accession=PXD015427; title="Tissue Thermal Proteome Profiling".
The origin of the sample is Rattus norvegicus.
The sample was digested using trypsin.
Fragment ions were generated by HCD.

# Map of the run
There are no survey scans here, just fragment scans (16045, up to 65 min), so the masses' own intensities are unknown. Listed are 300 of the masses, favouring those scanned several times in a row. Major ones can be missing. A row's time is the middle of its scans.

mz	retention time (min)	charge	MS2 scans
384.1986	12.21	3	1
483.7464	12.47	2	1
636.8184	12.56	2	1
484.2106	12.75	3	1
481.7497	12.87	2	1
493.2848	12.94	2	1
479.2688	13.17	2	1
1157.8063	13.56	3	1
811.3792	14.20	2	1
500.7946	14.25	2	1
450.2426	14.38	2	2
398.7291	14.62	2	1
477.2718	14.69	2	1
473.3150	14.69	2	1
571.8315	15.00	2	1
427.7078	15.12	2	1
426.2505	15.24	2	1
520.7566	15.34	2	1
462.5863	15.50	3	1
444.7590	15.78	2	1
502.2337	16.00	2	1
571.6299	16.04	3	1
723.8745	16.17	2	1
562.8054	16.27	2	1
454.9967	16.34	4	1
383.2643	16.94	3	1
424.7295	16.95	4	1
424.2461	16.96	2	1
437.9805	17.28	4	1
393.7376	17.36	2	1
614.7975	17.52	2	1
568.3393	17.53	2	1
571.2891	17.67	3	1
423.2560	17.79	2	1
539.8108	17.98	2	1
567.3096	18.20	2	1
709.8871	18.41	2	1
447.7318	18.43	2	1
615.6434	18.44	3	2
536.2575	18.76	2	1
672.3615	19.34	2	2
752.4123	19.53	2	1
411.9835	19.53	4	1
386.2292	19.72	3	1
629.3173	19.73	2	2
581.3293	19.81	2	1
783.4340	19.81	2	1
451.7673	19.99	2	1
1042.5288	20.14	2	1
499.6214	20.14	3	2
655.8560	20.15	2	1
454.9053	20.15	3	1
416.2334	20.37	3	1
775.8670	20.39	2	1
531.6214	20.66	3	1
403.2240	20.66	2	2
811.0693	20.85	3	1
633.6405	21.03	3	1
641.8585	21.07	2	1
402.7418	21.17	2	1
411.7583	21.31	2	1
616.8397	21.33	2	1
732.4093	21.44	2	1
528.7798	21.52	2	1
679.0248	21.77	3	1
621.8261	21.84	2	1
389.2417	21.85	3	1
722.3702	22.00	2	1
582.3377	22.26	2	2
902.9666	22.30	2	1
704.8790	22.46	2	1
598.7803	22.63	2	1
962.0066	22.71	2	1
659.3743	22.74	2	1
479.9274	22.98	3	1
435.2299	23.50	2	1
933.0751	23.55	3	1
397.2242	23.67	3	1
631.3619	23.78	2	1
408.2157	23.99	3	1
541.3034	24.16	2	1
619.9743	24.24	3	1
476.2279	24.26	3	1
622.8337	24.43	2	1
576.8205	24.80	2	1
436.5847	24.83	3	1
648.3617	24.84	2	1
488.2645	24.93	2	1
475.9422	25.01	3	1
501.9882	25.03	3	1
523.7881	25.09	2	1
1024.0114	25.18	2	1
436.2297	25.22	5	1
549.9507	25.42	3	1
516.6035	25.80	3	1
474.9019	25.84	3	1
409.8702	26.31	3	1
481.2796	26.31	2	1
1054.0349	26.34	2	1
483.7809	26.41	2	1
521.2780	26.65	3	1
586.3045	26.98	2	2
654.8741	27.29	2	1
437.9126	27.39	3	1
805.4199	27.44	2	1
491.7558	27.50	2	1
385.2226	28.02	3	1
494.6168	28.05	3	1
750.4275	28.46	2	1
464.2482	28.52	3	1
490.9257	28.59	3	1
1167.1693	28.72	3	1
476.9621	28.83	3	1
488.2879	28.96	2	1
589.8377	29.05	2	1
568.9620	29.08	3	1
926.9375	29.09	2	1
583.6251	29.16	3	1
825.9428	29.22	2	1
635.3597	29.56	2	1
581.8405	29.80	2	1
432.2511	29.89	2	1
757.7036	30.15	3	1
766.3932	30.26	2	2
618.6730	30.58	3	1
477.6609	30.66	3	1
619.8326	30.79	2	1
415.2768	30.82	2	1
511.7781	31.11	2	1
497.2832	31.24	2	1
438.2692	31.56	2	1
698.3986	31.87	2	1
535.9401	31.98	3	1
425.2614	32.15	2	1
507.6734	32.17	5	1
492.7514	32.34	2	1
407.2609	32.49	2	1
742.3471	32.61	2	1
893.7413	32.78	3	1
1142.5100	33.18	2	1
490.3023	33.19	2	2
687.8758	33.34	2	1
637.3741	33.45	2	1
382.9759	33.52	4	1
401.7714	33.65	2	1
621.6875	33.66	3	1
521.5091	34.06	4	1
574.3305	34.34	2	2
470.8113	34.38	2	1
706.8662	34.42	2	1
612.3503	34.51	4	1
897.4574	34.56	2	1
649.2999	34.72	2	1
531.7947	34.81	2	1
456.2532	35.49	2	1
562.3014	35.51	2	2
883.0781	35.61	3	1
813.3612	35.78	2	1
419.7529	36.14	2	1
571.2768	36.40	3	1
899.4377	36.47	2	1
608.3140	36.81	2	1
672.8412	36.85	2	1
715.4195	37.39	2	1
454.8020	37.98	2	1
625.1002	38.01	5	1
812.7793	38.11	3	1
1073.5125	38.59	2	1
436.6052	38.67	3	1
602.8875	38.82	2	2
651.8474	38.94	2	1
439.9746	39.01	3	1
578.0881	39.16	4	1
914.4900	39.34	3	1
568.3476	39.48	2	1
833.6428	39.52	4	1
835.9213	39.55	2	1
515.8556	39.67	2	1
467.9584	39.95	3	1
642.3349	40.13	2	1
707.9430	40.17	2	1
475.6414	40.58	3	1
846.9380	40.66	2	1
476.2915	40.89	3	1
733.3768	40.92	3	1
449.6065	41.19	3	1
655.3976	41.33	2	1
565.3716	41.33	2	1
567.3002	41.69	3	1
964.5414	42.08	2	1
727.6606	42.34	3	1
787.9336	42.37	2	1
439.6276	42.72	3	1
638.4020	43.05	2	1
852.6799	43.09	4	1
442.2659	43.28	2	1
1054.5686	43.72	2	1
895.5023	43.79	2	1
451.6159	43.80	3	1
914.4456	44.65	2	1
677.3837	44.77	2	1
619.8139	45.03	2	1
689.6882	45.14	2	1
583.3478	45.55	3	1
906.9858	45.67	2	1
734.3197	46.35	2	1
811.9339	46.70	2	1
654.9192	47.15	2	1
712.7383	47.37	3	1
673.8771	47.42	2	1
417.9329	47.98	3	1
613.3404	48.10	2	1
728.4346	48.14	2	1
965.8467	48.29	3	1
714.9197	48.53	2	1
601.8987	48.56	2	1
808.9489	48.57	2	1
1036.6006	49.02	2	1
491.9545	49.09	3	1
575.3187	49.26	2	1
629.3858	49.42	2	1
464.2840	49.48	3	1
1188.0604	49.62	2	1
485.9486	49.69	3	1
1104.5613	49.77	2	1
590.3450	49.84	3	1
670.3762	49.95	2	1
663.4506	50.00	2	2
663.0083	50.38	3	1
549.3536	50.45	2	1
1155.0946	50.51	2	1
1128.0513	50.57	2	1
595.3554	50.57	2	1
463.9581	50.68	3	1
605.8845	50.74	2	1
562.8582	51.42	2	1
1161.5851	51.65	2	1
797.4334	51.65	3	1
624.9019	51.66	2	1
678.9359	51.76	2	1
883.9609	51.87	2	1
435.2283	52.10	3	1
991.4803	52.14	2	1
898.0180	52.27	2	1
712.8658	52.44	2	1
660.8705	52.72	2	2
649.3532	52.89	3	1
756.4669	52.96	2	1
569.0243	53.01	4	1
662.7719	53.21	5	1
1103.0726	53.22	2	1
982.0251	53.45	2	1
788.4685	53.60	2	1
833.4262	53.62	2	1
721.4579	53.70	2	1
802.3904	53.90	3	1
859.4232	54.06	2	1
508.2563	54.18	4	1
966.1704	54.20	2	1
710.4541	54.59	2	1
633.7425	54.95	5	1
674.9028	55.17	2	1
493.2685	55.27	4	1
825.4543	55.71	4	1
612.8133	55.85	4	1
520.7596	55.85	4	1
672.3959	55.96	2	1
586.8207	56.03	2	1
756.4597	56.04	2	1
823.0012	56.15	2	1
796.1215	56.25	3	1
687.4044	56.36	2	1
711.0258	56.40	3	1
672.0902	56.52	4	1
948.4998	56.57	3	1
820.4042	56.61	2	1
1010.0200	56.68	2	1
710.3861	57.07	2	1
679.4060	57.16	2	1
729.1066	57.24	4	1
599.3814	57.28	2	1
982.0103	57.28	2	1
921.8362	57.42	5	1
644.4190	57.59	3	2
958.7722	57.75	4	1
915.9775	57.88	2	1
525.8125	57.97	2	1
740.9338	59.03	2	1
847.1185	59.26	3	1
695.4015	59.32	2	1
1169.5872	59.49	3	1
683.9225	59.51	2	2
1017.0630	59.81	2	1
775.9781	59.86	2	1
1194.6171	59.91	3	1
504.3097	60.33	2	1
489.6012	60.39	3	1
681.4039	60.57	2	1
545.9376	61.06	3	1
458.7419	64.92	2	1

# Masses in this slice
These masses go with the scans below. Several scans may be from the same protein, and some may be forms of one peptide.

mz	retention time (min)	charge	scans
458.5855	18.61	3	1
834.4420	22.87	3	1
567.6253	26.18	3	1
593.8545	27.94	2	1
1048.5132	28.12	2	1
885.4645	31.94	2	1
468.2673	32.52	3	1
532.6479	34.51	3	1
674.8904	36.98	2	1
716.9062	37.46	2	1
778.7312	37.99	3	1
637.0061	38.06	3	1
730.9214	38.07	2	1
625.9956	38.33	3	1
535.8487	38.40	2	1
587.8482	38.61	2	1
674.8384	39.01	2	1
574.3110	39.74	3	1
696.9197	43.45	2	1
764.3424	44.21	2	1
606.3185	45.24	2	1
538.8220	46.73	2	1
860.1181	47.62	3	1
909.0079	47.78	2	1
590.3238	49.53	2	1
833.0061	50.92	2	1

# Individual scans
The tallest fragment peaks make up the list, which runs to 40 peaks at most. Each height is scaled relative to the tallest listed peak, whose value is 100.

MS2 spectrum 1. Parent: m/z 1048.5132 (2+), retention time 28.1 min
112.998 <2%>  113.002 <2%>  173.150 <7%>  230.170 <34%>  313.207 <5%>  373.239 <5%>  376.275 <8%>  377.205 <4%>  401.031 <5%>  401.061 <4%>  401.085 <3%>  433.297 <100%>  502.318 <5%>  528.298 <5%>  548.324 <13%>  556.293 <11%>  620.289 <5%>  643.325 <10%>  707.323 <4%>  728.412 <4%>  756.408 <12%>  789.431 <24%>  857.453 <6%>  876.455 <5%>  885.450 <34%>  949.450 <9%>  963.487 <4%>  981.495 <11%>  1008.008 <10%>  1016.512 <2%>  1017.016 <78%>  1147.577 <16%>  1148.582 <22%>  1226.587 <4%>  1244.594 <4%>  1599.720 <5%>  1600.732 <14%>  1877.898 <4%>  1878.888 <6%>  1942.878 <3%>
Explained peaks: 230.170 = tag ion, 376.275 = y1, 377.205 = b1, 433.297 = y2, 548.324 = y3, 556.293 = b3-CH4SO, 620.289 = b3, 643.325 = b4-CH4SO, 707.323 = b4, 756.408 = b5-CH4SO, 789.431 = y6, 876.455 = y7, 885.450 = b6-CH4SO, 949.450 = b6, 963.487 = y8, 1016.512 = p-CH4SO++, 1147.577 = y10, 1148.582 = y10 iso1
Rank 1: (tmt)-M(ox)NESLEPSSSPGSN(deam)GK(tmt) (0.99)

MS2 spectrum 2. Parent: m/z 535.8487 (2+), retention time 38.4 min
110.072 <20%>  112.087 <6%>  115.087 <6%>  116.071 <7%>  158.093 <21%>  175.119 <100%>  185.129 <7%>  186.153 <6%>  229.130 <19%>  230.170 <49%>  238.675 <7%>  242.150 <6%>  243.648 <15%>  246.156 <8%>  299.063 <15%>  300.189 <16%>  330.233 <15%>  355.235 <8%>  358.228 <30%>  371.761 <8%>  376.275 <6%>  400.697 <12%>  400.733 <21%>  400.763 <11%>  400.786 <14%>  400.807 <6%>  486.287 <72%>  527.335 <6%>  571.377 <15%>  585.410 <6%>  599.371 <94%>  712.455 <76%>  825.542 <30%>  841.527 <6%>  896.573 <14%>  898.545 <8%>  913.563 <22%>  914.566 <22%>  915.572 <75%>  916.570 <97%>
Explained peaks: 112.087 = imm R-NH3, 158.093 = y1-NH3, 175.119 = y1, 185.129 = internal LA, 229.130 = y2-NH3, 230.170 = tag ion, 242.150 = internal QL, 246.156 = y2, 330.233 = a1, 355.235 = internal QLI, 358.228 = b1, 486.287 = b2, 527.335 = p-NH3++, 571.377 = a3, 585.410 = y5, 599.371 = b3, 712.455 = b4, 825.542 = b5, 896.573 = b6
Rank 1: (tmt)-QQLILAR (0.99)

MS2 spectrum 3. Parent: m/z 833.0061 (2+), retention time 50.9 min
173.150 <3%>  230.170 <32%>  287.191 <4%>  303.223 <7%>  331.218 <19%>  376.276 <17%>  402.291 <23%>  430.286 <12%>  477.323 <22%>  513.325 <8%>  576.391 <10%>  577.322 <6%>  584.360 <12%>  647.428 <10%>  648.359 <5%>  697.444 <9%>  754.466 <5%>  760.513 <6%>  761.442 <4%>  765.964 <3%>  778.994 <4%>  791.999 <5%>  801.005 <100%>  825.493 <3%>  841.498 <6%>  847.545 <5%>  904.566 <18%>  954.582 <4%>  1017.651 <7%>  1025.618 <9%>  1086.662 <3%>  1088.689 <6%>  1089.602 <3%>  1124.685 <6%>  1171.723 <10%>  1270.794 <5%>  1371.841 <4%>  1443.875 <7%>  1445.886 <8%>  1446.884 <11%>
Explained peaks: 230.170 = tag ion, 303.223 = a1, 331.218 = b1, 376.276 = y1, 402.291 = a2, 430.286 = b2, 477.323 = y2, 513.325 = b3-CH4SO, 576.391 = y3, 577.322 = b3, 584.360 = b4-CH4SO, 647.428 = y4, 648.359 = b4, 697.444 = b5-CH4SO, 754.466 = b6-CH4SO, 760.513 = y5, 761.442 = b5, 801.005 = p-CH4SO++, 841.498 = b7-CH4SO, 847.545 = y6, 904.566 = y7, 954.582 = b8-CH4SO, 1017.651 = y8, 1025.618 = b9-CH4SO, 1088.689 = y9, 1124.685 = b10-CH4SO, 1171.723 = y10-CH4SO, 1270.794 = y11-CH4SO
Rank 1: (tmt)-TVM(ox)ALGSLAVTK(tmt) (0.99)

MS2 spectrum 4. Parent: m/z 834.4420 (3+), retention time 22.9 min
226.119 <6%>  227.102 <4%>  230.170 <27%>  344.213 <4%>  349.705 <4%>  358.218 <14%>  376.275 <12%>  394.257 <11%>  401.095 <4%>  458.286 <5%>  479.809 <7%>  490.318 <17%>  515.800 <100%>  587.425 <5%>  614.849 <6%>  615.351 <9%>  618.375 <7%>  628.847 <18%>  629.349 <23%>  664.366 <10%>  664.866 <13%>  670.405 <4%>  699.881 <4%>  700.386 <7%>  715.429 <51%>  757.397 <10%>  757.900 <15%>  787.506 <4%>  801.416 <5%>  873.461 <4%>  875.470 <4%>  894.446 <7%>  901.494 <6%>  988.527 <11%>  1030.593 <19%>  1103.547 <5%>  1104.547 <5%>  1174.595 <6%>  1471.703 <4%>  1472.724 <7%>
Explained peaks: 226.119 = internal PQ, 227.102 = internal PE, 230.170 = tag ion, 349.705 = y4-NH3++, 358.218 = y4++, 376.275 = y1, 394.257 = b3++, 458.286 = b4++, 490.318 = y2, 515.800 = b5++, 587.425 = b1, 618.375 = y3, 628.847 = b7++, 629.349 = b7++ iso1, 664.366 = b8++, 664.866 = b8++ iso1, 699.881 = b9++, 700.386 = b9++ iso1, 715.429 = y4, 757.397 = b10++, 757.900 = b10++ iso1, 787.506 = b3, 901.494 = y6, 988.527 = y7, 1030.593 = b5, 1103.547 = y8, 1104.547 = y8 iso1, 1174.595 = y9
Rank 1: (tmt)-K(tmt)AEQDPEAADSGEPQNK(tmt) (0.99)

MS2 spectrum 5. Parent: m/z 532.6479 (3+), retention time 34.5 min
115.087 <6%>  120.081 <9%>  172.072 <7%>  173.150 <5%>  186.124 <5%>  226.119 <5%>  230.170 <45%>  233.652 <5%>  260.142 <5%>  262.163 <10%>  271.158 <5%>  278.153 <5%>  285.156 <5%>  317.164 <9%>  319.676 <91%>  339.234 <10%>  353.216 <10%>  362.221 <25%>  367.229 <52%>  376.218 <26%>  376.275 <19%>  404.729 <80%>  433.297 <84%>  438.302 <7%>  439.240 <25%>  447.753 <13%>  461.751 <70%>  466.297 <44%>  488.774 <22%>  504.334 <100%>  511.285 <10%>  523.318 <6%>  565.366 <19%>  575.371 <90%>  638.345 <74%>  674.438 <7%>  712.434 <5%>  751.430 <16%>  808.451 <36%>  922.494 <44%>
Explained peaks: 172.072 = internal GN, 230.170 = tag ion, 233.652 = b2++, 262.163 = b3++, 285.156 = internal LGN, 319.676 = b4++, 339.234 = a1, 367.229 = b1, 376.218 = b5++, 376.275 = y1, 404.729 = b6++, 433.297 = y2, 438.302 = a2, 461.751 = b7++, 466.297 = b2, 504.334 = y3, 511.285 = b8++, 523.318 = b3, 575.371 = y4, 638.345 = b4, 674.438 = y5, 751.430 = b5, 808.451 = b6, 922.494 = b7
Rank 1: (tmt)-HVGDLGNVAAGK(tmt) (0.99)

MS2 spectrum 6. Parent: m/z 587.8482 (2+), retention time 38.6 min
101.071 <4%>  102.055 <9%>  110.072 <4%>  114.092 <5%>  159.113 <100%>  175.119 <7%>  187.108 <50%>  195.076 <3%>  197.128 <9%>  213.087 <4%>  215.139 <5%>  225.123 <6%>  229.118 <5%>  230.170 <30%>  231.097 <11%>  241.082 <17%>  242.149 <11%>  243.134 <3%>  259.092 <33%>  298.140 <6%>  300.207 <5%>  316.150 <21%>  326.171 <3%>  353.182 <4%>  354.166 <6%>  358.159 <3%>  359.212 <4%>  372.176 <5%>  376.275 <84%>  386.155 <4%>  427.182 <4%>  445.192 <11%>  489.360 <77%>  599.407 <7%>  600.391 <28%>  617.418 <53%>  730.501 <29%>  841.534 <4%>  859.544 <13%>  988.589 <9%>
Explained peaks: 101.071 = imm Q, 102.055 = imm E, 159.113 = a2, 187.108 = b2, 215.139 = internal EL-CO, 225.123 = internal EL-H2O, 229.118 = internal VE, 230.170 = tag ion, 231.097 = internal EE-CO, 241.082 = internal EE-H2O, 242.149 = internal LQ, 243.134 = internal EL, 259.092 = internal EE, 298.140 = b3-H2O, 316.150 = b3, 354.166 = internal EEL-H2O, 358.159 = internal VEE, 372.176 = internal EEL, 376.275 = y1, 427.182 = b4-H2O, 445.192 = b4, 489.360 = y2, 599.407 = y3-H2O, 600.391 = y3-NH3, 617.418 = y3, 730.501 = y4, 841.534 = y5-H2O, 859.544 = y5, 988.589 = y6
Rank 1: SVEELQLK(tmt) (0.99)

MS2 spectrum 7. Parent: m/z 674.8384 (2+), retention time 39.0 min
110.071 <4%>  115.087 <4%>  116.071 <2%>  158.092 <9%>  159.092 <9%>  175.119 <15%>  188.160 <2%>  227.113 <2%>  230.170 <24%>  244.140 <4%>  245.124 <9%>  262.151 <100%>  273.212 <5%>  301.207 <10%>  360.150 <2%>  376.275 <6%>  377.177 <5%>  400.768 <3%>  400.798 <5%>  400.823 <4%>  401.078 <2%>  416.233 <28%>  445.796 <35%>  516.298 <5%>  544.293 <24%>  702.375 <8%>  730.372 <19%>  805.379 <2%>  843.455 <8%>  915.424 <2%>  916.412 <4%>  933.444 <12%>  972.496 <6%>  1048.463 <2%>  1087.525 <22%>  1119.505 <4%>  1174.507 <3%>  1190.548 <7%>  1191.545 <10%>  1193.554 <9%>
Explained peaks: 158.092 = y1-NH3, 159.092 = imm W, 175.119 = y1, 230.170 = tag ion, 244.140 = y2-H2O, 245.124 = y2-NH3, 262.151 = y2, 273.212 = a1, 301.207 = b1, 360.150 = y3-NH3, 377.177 = y3, 416.233 = b2, 516.298 = a3, 544.293 = b3, 702.375 = a4, 730.372 = b4, 805.379 = y6, 843.455 = b5, 915.424 = y7-H2O, 916.412 = y7-NH3, 933.444 = y7, 972.496 = b6, 1048.463 = y8, 1087.525 = b7
Rank 1: (tmt)-ADQWLEDSR (0.99)

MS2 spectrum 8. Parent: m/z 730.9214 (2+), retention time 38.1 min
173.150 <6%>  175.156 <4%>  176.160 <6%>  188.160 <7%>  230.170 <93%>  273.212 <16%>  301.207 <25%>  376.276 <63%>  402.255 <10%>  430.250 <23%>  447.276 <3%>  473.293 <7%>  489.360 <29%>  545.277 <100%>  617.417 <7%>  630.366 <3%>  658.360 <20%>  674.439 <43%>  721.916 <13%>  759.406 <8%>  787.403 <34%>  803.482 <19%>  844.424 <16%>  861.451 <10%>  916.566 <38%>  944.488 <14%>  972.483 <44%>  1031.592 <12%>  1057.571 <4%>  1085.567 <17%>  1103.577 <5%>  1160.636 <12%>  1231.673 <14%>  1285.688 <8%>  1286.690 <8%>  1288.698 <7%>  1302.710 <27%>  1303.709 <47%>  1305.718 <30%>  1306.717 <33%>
Explained peaks: 230.170 = tag ion, 273.212 = a1, 301.207 = b1, 376.276 = y1, 402.255 = a2, 430.250 = b2, 489.360 = y2, 545.277 = b3, 617.417 = y3, 630.366 = a4, 658.360 = b4, 674.439 = y4, 721.916 = p-H2O++, 759.406 = a5, 787.403 = b5, 803.482 = y5, 844.424 = b6, 916.566 = y6, 944.488 = a7, 972.483 = b7, 1031.592 = y7, 1057.571 = a8, 1085.567 = b8, 1160.636 = y8
Rank 1: (tmt)-AEDLEGQIK(tmt) (0.99)

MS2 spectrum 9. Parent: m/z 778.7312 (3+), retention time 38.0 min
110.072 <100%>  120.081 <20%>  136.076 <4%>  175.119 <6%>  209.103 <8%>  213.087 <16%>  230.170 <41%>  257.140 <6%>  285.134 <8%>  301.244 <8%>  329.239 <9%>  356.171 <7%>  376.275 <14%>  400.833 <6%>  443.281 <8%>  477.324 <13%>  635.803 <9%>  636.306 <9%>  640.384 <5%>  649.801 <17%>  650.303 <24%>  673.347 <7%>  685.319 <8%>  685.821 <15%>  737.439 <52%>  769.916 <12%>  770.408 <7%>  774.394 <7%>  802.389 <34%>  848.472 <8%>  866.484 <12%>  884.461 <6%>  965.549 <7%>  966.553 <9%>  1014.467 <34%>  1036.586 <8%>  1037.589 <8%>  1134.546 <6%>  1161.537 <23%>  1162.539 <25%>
Explained peaks: 110.072 = imm H, 120.081 = imm F, 136.076 = imm Y, 209.103 = internal HA, 213.087 = internal PD, 230.170 = tag ion, 257.140 = internal FH-CO, 285.134 = internal FH, 356.171 = internal FHA, 376.275 = y1, 477.324 = y2, 640.384 = y3, 649.801 = b10++, 650.303 = b10++ iso1, 673.347 = b5, 685.319 = b11++, 737.439 = y4, 774.394 = a6, 802.389 = b6, 848.472 = y5-H2O, 866.484 = y5, 965.549 = y6, 1014.467 = b8, 1036.586 = y7, 1037.589 = y7 iso1, 1161.537 = b9, 1162.539 = b9 iso1
Rank 1: (tmt)-SQNGGEPDFHAVEPYTK(tmt) (0.99)

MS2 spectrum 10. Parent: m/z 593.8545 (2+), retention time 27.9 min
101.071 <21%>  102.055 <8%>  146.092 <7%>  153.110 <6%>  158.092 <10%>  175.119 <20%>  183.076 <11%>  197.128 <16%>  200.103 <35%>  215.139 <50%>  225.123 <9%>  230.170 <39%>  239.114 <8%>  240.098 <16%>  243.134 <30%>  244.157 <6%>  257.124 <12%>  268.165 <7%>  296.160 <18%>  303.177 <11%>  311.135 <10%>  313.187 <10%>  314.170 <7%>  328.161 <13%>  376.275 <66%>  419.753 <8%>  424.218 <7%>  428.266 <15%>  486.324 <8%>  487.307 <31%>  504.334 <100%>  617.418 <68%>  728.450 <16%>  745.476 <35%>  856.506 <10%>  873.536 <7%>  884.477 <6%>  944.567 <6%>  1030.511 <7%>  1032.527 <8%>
Explained peaks: 101.071 = imm Q, 102.055 = a1, 200.103 = internal AQ, 215.139 = a2, 225.123 = b2-H2O, 230.170 = tag ion, 243.134 = b2, 257.124 = internal QQ, 296.160 = b3-H2O, 313.187 = internal LAQ, 314.170 = b3, 328.161 = internal AQQ, 376.275 = y1, 424.218 = b4-H2O, 486.324 = y2-H2O, 487.307 = y2-NH3, 504.334 = y2, 617.418 = y3, 728.450 = y4-NH3, 745.476 = y4, 856.506 = y5-NH3, 873.536 = y5, 944.567 = y6
Rank 1: ELAQQIQK(tmt) (0.99)

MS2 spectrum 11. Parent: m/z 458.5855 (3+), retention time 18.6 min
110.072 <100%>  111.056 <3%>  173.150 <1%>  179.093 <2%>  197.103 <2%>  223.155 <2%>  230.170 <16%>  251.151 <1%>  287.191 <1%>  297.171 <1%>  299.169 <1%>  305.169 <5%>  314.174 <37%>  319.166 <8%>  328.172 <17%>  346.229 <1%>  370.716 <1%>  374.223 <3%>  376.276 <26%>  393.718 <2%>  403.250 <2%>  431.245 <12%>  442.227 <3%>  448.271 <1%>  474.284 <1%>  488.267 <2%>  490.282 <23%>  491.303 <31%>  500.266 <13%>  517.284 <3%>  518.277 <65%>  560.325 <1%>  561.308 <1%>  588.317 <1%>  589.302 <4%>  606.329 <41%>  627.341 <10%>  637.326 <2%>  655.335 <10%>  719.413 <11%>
Explained peaks: 110.072 = imm H, 223.155 = internal HL-CO, 230.170 = tag ion, 251.151 = internal HL, 287.191 = b1, 319.166 = b5-H2O++, 328.172 = b5++, 346.229 = a2, 374.223 = b2, 376.276 = y1, 403.250 = a3, 431.245 = b3, 442.227 = b7++, 490.282 = a4, 491.303 = y2, 500.266 = b4-H2O, 518.277 = b4, 588.317 = y3-H2O, 589.302 = y3-NH3, 606.329 = y3, 627.341 = a5, 637.326 = b5-H2O, 655.335 = b5, 719.413 = y4
Rank 1: (tmt)-GSGSHLN(deam)DK(tmt) (0.99)

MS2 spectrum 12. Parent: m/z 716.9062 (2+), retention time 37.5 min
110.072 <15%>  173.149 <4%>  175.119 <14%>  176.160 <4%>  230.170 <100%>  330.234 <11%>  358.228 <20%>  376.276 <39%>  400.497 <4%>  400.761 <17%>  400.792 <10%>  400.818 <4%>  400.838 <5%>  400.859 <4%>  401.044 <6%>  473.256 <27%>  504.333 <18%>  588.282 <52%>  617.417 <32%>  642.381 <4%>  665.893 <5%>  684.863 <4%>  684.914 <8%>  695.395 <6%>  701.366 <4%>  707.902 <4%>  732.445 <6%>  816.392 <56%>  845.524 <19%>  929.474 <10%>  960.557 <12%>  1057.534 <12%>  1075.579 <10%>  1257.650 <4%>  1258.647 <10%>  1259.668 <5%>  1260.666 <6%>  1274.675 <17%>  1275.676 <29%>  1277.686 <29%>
Explained peaks: 230.170 = tag ion, 330.234 = a1, 358.228 = b1, 376.276 = y1, 473.256 = b2, 504.333 = y2, 588.282 = b3, 617.417 = y3, 701.366 = b4, 707.902 = p-H2O++, 732.445 = y4, 816.392 = b5, 845.524 = y5, 929.474 = b6, 960.557 = y6, 1057.534 = b7, 1075.579 = y7
Rank 1: (tmt)-QDDLDLQK(tmt) (0.99)

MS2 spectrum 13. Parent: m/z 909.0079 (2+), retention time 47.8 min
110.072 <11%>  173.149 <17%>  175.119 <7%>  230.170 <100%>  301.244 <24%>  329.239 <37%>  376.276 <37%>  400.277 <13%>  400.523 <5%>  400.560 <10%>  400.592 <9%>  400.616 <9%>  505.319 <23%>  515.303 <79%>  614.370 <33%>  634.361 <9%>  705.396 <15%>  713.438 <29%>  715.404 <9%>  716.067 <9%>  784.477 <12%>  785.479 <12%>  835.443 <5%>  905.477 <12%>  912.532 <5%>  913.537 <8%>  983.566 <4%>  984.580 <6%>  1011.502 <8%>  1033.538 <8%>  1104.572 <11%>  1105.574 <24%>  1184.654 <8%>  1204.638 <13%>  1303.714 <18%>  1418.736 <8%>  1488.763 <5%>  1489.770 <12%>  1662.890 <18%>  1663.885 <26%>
Explained peaks: 230.170 = tag ion, 301.244 = a1, 329.239 = b1, 376.276 = y1, 400.277 = b2, 505.319 = y2, 515.303 = b3, 614.370 = b4, 634.361 = y3, 705.396 = y4, 713.438 = b5, 784.477 = b6, 785.479 = b6 iso1, 905.477 = y6, 912.532 = b7, 983.566 = b8, 1033.538 = y7, 1104.572 = y8, 1488.763 = y12
Rank 1: (tmt)-VADVVAQAEAEEK(tmt) (0.99)

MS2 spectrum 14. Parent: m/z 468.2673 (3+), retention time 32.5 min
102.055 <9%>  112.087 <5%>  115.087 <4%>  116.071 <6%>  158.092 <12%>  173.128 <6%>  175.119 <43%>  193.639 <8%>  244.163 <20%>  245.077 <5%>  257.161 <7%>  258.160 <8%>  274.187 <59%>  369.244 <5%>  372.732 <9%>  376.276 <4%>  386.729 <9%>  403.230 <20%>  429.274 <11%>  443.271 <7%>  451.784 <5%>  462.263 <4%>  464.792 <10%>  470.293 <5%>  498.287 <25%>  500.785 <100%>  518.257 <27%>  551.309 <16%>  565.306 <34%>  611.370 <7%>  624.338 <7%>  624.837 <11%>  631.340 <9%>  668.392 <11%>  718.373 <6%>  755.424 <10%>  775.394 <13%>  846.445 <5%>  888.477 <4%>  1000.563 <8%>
Explained peaks: 102.055 = imm E, 112.087 = imm R-NH3, 158.092 = y1-NH3, 175.119 = y1, 193.639 = b1++, 245.077 = internal DE, 257.161 = y2-NH3, 258.160 = b2++, 274.187 = y2, 386.729 = b5++, 403.230 = y3, 443.271 = b6++, 462.263 = p-H2O+++, 498.287 = b2-NH3, 500.785 = b7++, 518.257 = y4, 565.306 = b8++, 611.370 = b3-NH3, 631.340 = y5, 668.392 = b4-NH3, 718.373 = y6, 755.424 = b5-NH3, 775.394 = y7, 888.477 = y8, 1000.563 = b7
Rank 1: (tmt)-RELGSLDEVR (0.99)

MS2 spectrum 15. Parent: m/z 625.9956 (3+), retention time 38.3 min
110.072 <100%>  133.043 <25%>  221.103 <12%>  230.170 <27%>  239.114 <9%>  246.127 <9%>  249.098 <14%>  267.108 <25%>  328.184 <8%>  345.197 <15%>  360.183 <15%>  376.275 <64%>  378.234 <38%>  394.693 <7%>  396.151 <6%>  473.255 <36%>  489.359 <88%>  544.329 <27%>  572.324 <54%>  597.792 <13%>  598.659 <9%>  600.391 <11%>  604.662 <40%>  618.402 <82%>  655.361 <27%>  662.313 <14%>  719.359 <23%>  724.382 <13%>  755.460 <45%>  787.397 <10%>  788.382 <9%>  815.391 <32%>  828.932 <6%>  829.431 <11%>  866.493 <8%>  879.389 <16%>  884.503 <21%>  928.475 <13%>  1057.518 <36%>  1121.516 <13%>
Explained peaks: 110.072 = imm H, 133.043 = imm C(cam), 230.170 = tag ion, 239.114 = internal EH-CO, 249.098 = internal EH-H2O, 267.108 = internal EH, 345.197 = b1, 376.275 = y1, 378.234 = y4++, 396.151 = internal EHE, 473.255 = b2, 489.359 = y2, 544.329 = a3, 572.324 = b3, 600.391 = y3-H2O, 604.662 = p-CH4SO+++, 618.402 = y3, 655.361 = b4-CH4SO, 719.359 = b4, 755.460 = y4, 815.391 = b5-CH4SO, 866.493 = y5-H2O, 879.389 = b5, 884.503 = y5, 928.475 = b6-CH4SO, 1057.518 = b7-CH4SO, 1121.516 = b7
Rank 1: (tmt)-DQVM(ox)C(cam)IEHEIK(tmt) (0.99)

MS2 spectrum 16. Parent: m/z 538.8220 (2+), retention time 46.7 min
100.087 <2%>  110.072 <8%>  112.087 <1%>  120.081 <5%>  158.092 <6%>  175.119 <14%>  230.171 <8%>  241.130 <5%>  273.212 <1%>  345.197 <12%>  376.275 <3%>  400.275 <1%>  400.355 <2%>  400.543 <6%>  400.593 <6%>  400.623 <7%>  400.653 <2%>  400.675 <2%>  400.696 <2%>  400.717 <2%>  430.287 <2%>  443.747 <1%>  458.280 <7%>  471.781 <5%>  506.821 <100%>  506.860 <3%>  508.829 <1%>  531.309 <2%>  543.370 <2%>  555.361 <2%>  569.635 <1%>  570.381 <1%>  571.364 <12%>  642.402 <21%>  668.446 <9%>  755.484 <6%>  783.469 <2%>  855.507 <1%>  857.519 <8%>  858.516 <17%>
Explained peaks: 112.087 = imm R-NH3, 158.092 = y1-NH3, 175.119 = y1, 230.171 = tag ion, 345.197 = b1, 430.287 = a2, 458.280 = b2, 506.821 = p-CH4SO++, 543.370 = a3, 555.361 = y5-CH4SO, 571.364 = b3, 642.402 = b4, 668.446 = y6-CH4SO, 755.484 = b5
Rank 1: (tmt)-DLLALM(ox)R (0.99)

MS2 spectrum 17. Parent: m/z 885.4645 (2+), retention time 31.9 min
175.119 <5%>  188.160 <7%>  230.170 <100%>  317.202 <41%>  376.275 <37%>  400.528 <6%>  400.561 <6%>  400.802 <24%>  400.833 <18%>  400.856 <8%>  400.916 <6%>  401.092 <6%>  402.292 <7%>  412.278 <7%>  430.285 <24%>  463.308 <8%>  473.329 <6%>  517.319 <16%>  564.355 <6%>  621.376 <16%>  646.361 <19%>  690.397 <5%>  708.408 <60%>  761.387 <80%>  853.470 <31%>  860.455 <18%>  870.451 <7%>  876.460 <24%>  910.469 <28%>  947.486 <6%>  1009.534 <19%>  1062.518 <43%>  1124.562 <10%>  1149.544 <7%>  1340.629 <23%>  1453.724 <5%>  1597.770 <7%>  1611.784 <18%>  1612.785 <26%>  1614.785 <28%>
Explained peaks: 230.170 = tag ion, 317.202 = b1, 376.275 = y1, 402.292 = a2, 412.278 = b2-H2O, 430.285 = b2, 463.308 = y2, 517.319 = b3, 564.355 = y3, 621.376 = y4, 646.361 = b4, 690.397 = y5-H2O, 708.408 = y5, 761.387 = b5, 860.455 = b6, 876.460 = p-H2O++, 910.469 = y7, 947.486 = b7, 1009.534 = y8, 1062.518 = b8, 1124.562 = y9, 1149.544 = b9, 1340.629 = y11, 1453.724 = y12
Rank 1: (tmt)-SLSEDVSDSGTSK(tmt) (0.99)

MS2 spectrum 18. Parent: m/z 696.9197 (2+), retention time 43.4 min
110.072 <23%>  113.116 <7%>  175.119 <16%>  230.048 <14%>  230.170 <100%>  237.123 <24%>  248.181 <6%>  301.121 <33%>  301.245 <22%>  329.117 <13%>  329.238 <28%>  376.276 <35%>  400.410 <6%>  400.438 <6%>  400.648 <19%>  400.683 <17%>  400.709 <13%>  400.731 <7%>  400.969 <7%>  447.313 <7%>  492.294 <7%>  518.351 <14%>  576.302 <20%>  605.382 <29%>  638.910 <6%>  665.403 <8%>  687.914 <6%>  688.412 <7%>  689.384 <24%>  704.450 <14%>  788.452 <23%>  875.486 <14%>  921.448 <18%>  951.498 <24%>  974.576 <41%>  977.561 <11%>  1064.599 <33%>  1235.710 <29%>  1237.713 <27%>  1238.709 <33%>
Explained peaks: 230.170 = tag ion, 301.245 = a1, 329.238 = b1, 376.276 = y1, 447.313 = y2, 518.351 = y3, 576.302 = b3, 605.382 = y4, 687.914 = p-H2O++, 688.412 = p-H2O++ iso1, 689.384 = b4, 704.450 = y5, 788.452 = b5, 875.486 = b6, 977.561 = y7, 1064.599 = y8
Rank 1: (tmt)-VSC(cam)IVSAAK(tmt) (0.99)

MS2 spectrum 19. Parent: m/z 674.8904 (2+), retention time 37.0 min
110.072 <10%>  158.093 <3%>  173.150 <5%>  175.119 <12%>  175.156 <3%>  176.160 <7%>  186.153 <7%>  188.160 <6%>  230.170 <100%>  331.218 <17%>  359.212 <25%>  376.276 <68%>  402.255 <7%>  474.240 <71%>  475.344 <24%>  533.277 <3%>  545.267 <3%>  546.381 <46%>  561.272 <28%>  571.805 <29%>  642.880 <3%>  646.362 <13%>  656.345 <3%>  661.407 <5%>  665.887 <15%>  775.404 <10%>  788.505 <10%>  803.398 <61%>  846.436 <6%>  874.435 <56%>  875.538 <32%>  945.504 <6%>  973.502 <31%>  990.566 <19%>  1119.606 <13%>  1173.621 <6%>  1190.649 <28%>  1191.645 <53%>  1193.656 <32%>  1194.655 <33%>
Explained peaks: 230.170 = tag ion, 331.218 = a1, 359.212 = b1, 376.276 = y1, 474.240 = b2, 475.344 = y2, 533.277 = a3, 546.381 = y3, 561.272 = b3, 656.345 = b4-H2O, 665.887 = p-H2O++, 775.404 = a5, 788.505 = y5, 803.398 = b5, 846.436 = a6, 874.435 = b6, 875.538 = y6, 945.504 = a7, 973.502 = b7, 990.566 = y7
Rank 1: (tmt)-EDSLEAVK(tmt) (0.99)

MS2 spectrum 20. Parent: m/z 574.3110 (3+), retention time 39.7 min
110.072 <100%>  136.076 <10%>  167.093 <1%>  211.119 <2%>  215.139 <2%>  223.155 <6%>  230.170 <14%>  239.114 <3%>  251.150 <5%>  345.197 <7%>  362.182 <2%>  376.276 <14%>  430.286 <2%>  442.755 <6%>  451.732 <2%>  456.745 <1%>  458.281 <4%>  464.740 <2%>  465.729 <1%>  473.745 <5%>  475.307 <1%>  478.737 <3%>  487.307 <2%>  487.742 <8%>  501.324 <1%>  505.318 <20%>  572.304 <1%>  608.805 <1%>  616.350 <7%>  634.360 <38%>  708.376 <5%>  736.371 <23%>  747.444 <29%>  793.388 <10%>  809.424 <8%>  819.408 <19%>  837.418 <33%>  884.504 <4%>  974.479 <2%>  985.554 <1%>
Explained peaks: 110.072 = imm H, 136.076 = imm Y, 211.119 = internal TH-CO, 223.155 = internal HL-CO, 230.170 = tag ion, 239.114 = internal TH, 251.150 = internal HL, 345.197 = b1, 376.276 = y1, 430.286 = a2, 442.755 = y5++, 458.281 = b2, 478.737 = b6-H2O++, 487.307 = y2-H2O, 487.742 = b6++, 505.318 = y2, 608.805 = b8++, 616.350 = y3-H2O, 634.360 = y3, 708.376 = a4, 736.371 = b4, 747.444 = y4, 809.424 = a5, 819.408 = b5-H2O, 837.418 = b5, 884.504 = y5, 974.479 = b6, 985.554 = y6
Rank 1: (tmt)-DLDYTHLEEK(tmt) (0.99)

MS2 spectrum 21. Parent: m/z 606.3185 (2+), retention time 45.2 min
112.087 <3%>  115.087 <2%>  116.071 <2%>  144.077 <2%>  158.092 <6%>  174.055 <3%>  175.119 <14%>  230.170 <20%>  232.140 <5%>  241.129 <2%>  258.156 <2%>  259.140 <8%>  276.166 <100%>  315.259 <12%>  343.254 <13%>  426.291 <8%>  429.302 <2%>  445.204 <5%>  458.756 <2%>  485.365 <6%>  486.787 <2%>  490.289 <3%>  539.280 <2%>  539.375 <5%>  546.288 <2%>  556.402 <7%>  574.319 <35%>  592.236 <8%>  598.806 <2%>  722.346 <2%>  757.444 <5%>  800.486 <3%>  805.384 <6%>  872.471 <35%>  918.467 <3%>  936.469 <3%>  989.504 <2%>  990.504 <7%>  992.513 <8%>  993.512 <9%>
Explained peaks: 112.087 = imm R-NH3, 158.092 = y1-NH3, 175.119 = y1, 230.170 = tag ion, 258.156 = y2-H2O, 259.140 = y2-NH3, 276.166 = y2, 315.259 = a1, 343.254 = b1, 426.291 = b2-CH4SO, 490.289 = b2, 539.375 = b3-CH4SO, 574.319 = p-CH4SO++, 592.236 = y4-NH3, 722.346 = y5, 757.444 = b4-CH4SO, 805.384 = y6-CH4SO, 872.471 = b5-CH4SO, 918.467 = b5-H2O, 936.469 = b5
Rank 1: (tmt)-LM(ox)IW(diox)DTR (0.80); (tmt)-IM(ox)IW(diox)DTR (0.10)
The I/L forms fit the peaks equally well.

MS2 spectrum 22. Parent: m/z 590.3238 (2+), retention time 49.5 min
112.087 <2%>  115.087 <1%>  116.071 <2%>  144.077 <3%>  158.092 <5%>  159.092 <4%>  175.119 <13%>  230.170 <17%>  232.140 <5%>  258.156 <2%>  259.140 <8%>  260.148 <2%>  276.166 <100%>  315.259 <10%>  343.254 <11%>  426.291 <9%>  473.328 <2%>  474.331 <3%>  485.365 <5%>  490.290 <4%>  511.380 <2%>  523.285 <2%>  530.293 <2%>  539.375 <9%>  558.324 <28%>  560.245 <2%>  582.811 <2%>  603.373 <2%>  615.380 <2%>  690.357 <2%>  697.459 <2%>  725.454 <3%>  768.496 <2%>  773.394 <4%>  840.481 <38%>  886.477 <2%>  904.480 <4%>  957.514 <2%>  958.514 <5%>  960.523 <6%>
Explained peaks: 112.087 = imm R-NH3, 158.092 = y1-NH3, 159.092 = imm W, 175.119 = y1, 230.170 = tag ion, 258.156 = y2-H2O, 259.140 = y2-NH3, 276.166 = y2, 315.259 = a1, 343.254 = b1, 426.291 = b2-CH4SO, 490.290 = b2, 539.375 = b3-CH4SO, 558.324 = p-CH4SO++, 560.245 = y4-NH3, 603.373 = b3, 690.357 = y5, 725.454 = b4-CH4SO, 773.394 = y6-CH4SO, 840.481 = b5-CH4SO, 886.477 = b5-H2O, 904.480 = b5
Rank 1: (tmt)-LM(ox)IWDTR (0.65); (tmt)-IM(ox)IWDTR (0.35)
The I/L forms fit the peaks equally well.

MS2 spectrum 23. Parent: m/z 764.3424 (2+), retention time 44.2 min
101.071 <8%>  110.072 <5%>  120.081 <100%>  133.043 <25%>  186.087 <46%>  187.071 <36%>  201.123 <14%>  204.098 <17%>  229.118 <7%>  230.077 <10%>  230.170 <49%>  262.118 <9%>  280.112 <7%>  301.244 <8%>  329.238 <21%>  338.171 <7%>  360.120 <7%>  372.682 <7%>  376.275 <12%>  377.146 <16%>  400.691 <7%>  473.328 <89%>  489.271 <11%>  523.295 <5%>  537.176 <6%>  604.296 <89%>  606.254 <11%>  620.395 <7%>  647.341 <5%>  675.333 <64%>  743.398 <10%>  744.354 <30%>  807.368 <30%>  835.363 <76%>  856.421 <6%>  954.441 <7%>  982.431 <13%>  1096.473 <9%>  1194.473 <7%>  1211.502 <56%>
Explained peaks: 101.071 = imm Q, 120.081 = imm F, 133.043 = imm C(cam), 186.087 = y2-H2O, 187.071 = y2-NH3, 201.123 = internal DL-CO, 204.098 = y2, 229.118 = internal DL, 230.077 = internal ND, 230.170 = tag ion, 262.118 = internal FN, 301.244 = a1, 329.238 = b1, 377.146 = internal FND, 489.271 = b2, 537.176 = internal C(cam)FND, 604.296 = b3, 647.341 = a4, 675.333 = b4, 807.368 = a5, 835.363 = b5, 954.441 = a6, 982.431 = b6, 1096.473 = b7, 1194.473 = b8-NH3, 1211.502 = b8
Rank 1: (tmt)-VC(cam)DAC(cam)FNDLQG (0.99)

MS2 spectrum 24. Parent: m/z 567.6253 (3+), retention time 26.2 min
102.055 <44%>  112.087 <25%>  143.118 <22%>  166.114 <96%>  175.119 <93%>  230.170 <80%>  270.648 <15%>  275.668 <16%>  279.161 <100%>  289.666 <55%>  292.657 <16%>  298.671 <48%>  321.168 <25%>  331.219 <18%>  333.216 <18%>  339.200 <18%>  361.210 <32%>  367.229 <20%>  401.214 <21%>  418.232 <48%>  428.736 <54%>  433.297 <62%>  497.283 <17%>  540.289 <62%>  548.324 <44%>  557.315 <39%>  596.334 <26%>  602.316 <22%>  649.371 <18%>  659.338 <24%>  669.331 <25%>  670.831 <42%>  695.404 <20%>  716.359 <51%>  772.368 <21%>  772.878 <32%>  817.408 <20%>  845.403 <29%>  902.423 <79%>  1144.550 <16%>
Explained peaks: 102.055 = imm E, 112.087 = imm R-NH3, 166.114 = y2++, 175.119 = y1, 230.170 = tag ion, 270.648 = y4-NH3++, 279.161 = y4++, 331.219 = y2, 333.216 = a1, 361.210 = b1, 418.232 = b2, 428.736 = y7++, 540.289 = y4-NH3, 557.315 = y4, 602.316 = b4, 659.338 = b5, 669.331 = y5-NH3, 670.831 = y13++, 716.359 = b6, 817.408 = a7, 845.403 = b7, 902.423 = b8, 1144.550 = b10
Rank 1: (tmt)-MGPSGGEGIEPERR (0.99)

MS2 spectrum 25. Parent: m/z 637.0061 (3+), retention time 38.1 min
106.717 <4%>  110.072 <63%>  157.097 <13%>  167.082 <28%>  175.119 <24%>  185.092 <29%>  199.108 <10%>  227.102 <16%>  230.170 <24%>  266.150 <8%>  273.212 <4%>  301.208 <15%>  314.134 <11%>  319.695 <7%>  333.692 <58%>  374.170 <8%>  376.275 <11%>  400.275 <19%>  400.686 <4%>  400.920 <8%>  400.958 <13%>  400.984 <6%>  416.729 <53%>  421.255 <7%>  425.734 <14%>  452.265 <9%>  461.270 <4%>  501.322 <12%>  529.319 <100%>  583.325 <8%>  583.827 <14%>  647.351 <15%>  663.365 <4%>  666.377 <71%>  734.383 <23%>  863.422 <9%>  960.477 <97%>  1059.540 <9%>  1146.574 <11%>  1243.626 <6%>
Explained peaks: 110.072 = imm H, 157.097 = internal PS-CO, 167.082 = internal PS-H2O, 175.119 = y1, 185.092 = internal PS, 199.108 = internal PE-CO, 227.102 = internal PE, 230.170 = tag ion, 273.212 = a1, 301.208 = b1, 314.134 = internal PES, 333.692 = b4++, 374.170 = internal PEF, 400.275 = b2, 416.729 = b6-H2O++, 421.255 = y3, 425.734 = b6++, 501.322 = a3, 529.319 = b3, 647.351 = y5, 666.377 = b4, 734.383 = y6, 863.422 = y7, 960.477 = y8, 1059.540 = y9, 1146.574 = y10, 1243.626 = y11
Rank 1: (tmt)-AVEHPSVPESPEFVR (0.99)

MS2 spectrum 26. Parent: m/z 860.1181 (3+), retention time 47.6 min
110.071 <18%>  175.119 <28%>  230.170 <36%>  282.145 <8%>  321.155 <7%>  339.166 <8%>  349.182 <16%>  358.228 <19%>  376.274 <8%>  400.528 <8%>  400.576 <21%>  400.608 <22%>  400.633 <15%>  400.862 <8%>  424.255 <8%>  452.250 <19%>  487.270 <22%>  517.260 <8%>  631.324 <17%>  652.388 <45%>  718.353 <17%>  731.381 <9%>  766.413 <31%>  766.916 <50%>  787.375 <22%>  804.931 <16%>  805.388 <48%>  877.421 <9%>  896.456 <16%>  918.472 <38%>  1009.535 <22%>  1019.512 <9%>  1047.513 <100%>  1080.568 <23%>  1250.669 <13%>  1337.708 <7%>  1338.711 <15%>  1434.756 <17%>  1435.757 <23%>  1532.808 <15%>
Explained peaks: 110.071 = imm H, 175.119 = y1, 230.170 = tag ion, 282.145 = internal PPS, 339.166 = internal PPSG, 358.228 = b1, 452.250 = internal PPSGL, 487.270 = b2, 631.324 = b4, 652.388 = y6, 718.353 = b5, 766.413 = y15++, 766.916 = y15++ iso1, 787.375 = b6-H2O, 805.388 = b6, 896.456 = y8, 918.472 = b7, 1009.535 = y9, 1019.512 = a8, 1047.513 = b8, 1080.568 = y10, 1337.708 = y13, 1434.756 = y14, 1435.757 = y14 iso1
Rank 1: (tmt)-QESGSSLEPPSGLALEDGAHVLR (0.99)

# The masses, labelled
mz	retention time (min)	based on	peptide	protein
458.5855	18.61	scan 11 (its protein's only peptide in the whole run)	(tmt)-GSGSHLN(deam)DK(tmt)	Bsg (rests on one peptide)
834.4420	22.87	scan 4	(tmt)-K(tmt)AEQDPEAADSGEPQNK(tmt)	Terf2ip
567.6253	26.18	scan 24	(tmt)-MGPSGGEGIEPERR	Lasp1
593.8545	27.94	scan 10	ELAQQIQK(tmt)	Eif4a2
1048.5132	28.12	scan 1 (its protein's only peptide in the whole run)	(tmt)-M(ox)NESLEPSSSPGSN(deam)GK(tmt)	Rab3d (rests on one peptide)
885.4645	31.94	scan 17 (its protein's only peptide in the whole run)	(tmt)-SLSEDVSDSGTSK(tmt)	Nsd1 (rests on one peptide)
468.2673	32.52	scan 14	(tmt)-RELGSLDEVR	Blvra
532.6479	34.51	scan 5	(tmt)-HVGDLGNVAAGK(tmt)	Sod1
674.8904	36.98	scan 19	(tmt)-EDSLEAVK(tmt)	Clip1
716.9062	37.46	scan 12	(tmt)-QDDLDLQK(tmt)	Terf2ip
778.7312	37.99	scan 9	(tmt)-SQNGGEPDFHAVEPYTK(tmt)	Stat1
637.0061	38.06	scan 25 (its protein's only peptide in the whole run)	(tmt)-AVEHPSVPESPEFVR	Stard7 (rests on one peptide)
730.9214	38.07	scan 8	(tmt)-AEDLEGQIK(tmt)	Eea1
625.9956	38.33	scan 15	(tmt)-DQVM(ox)C(cam)IEHEIK(tmt)	Stat1
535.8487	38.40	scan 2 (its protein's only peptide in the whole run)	(tmt)-QQLILAR	Psmd8 (rests on one peptide)
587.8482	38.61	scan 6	SVEELQLK(tmt)	Clip1
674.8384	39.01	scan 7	(tmt)-ADQWLEDSR	Rai1
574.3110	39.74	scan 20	(tmt)-DLDYTHLEEK(tmt)	Eea1
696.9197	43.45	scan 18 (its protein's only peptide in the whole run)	(tmt)-VSC(cam)IVSAAK(tmt)	Afap1l2 (rests on one peptide)
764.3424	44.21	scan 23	(tmt)-VC(cam)DAC(cam)FNDLQG	Eea1
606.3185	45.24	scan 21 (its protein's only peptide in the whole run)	(tmt)-LM(ox)IW(diox)DTR (I or L uncertain)	Rbbp7 (rests on one peptide)
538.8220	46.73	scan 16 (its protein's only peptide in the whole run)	(tmt)-DLLALM(ox)R	Ncf4 (rests on one peptide)
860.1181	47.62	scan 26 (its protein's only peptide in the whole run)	(tmt)-QESGSSLEPPSGLALEDGAHVLR	Trappc10 (rests on one peptide)
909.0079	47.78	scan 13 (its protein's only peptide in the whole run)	(tmt)-VADVVAQAEAEEK(tmt)	Tor4a (rests on one peptide)
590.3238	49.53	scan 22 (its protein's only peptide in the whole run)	(tmt)-LM(ox)IWDTR (I or L uncertain)	Rbbp7 (rests on one peptide)
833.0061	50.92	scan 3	(tmt)-TVM(ox)ALGSLAVTK(tmt)	Tagln

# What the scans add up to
- Scans 4 and 12: 2 peptides of Telomeric repeat-binding factor 2-interacting protein 1 (Terf2ip, Q5EAN7). These scans cover residues 209-225 and 359-366 of its 393 residues.
- Scans 6 and 19: 2 peptides of CAP-Gly domain-containing linker protein 1 (Clip1, Q9JK25). These scans cover residues 695-702 and 830-837 of its 1320 residues.
- Scans 8, 20 and 23: 3 peptides of Early endosome antigen 1 (Eea1, A0A8I6AIN6). These scans cover residues 462-471, 872-880 and 1548-1558 of its 1558 residues.
- Scans 9 and 15: 2 peptides of Signal transducer and activator of transcription 1 (Stat1, A0A0G2JX93). These scans cover residues 595-605 and 1018-1034 of its 1205 residues.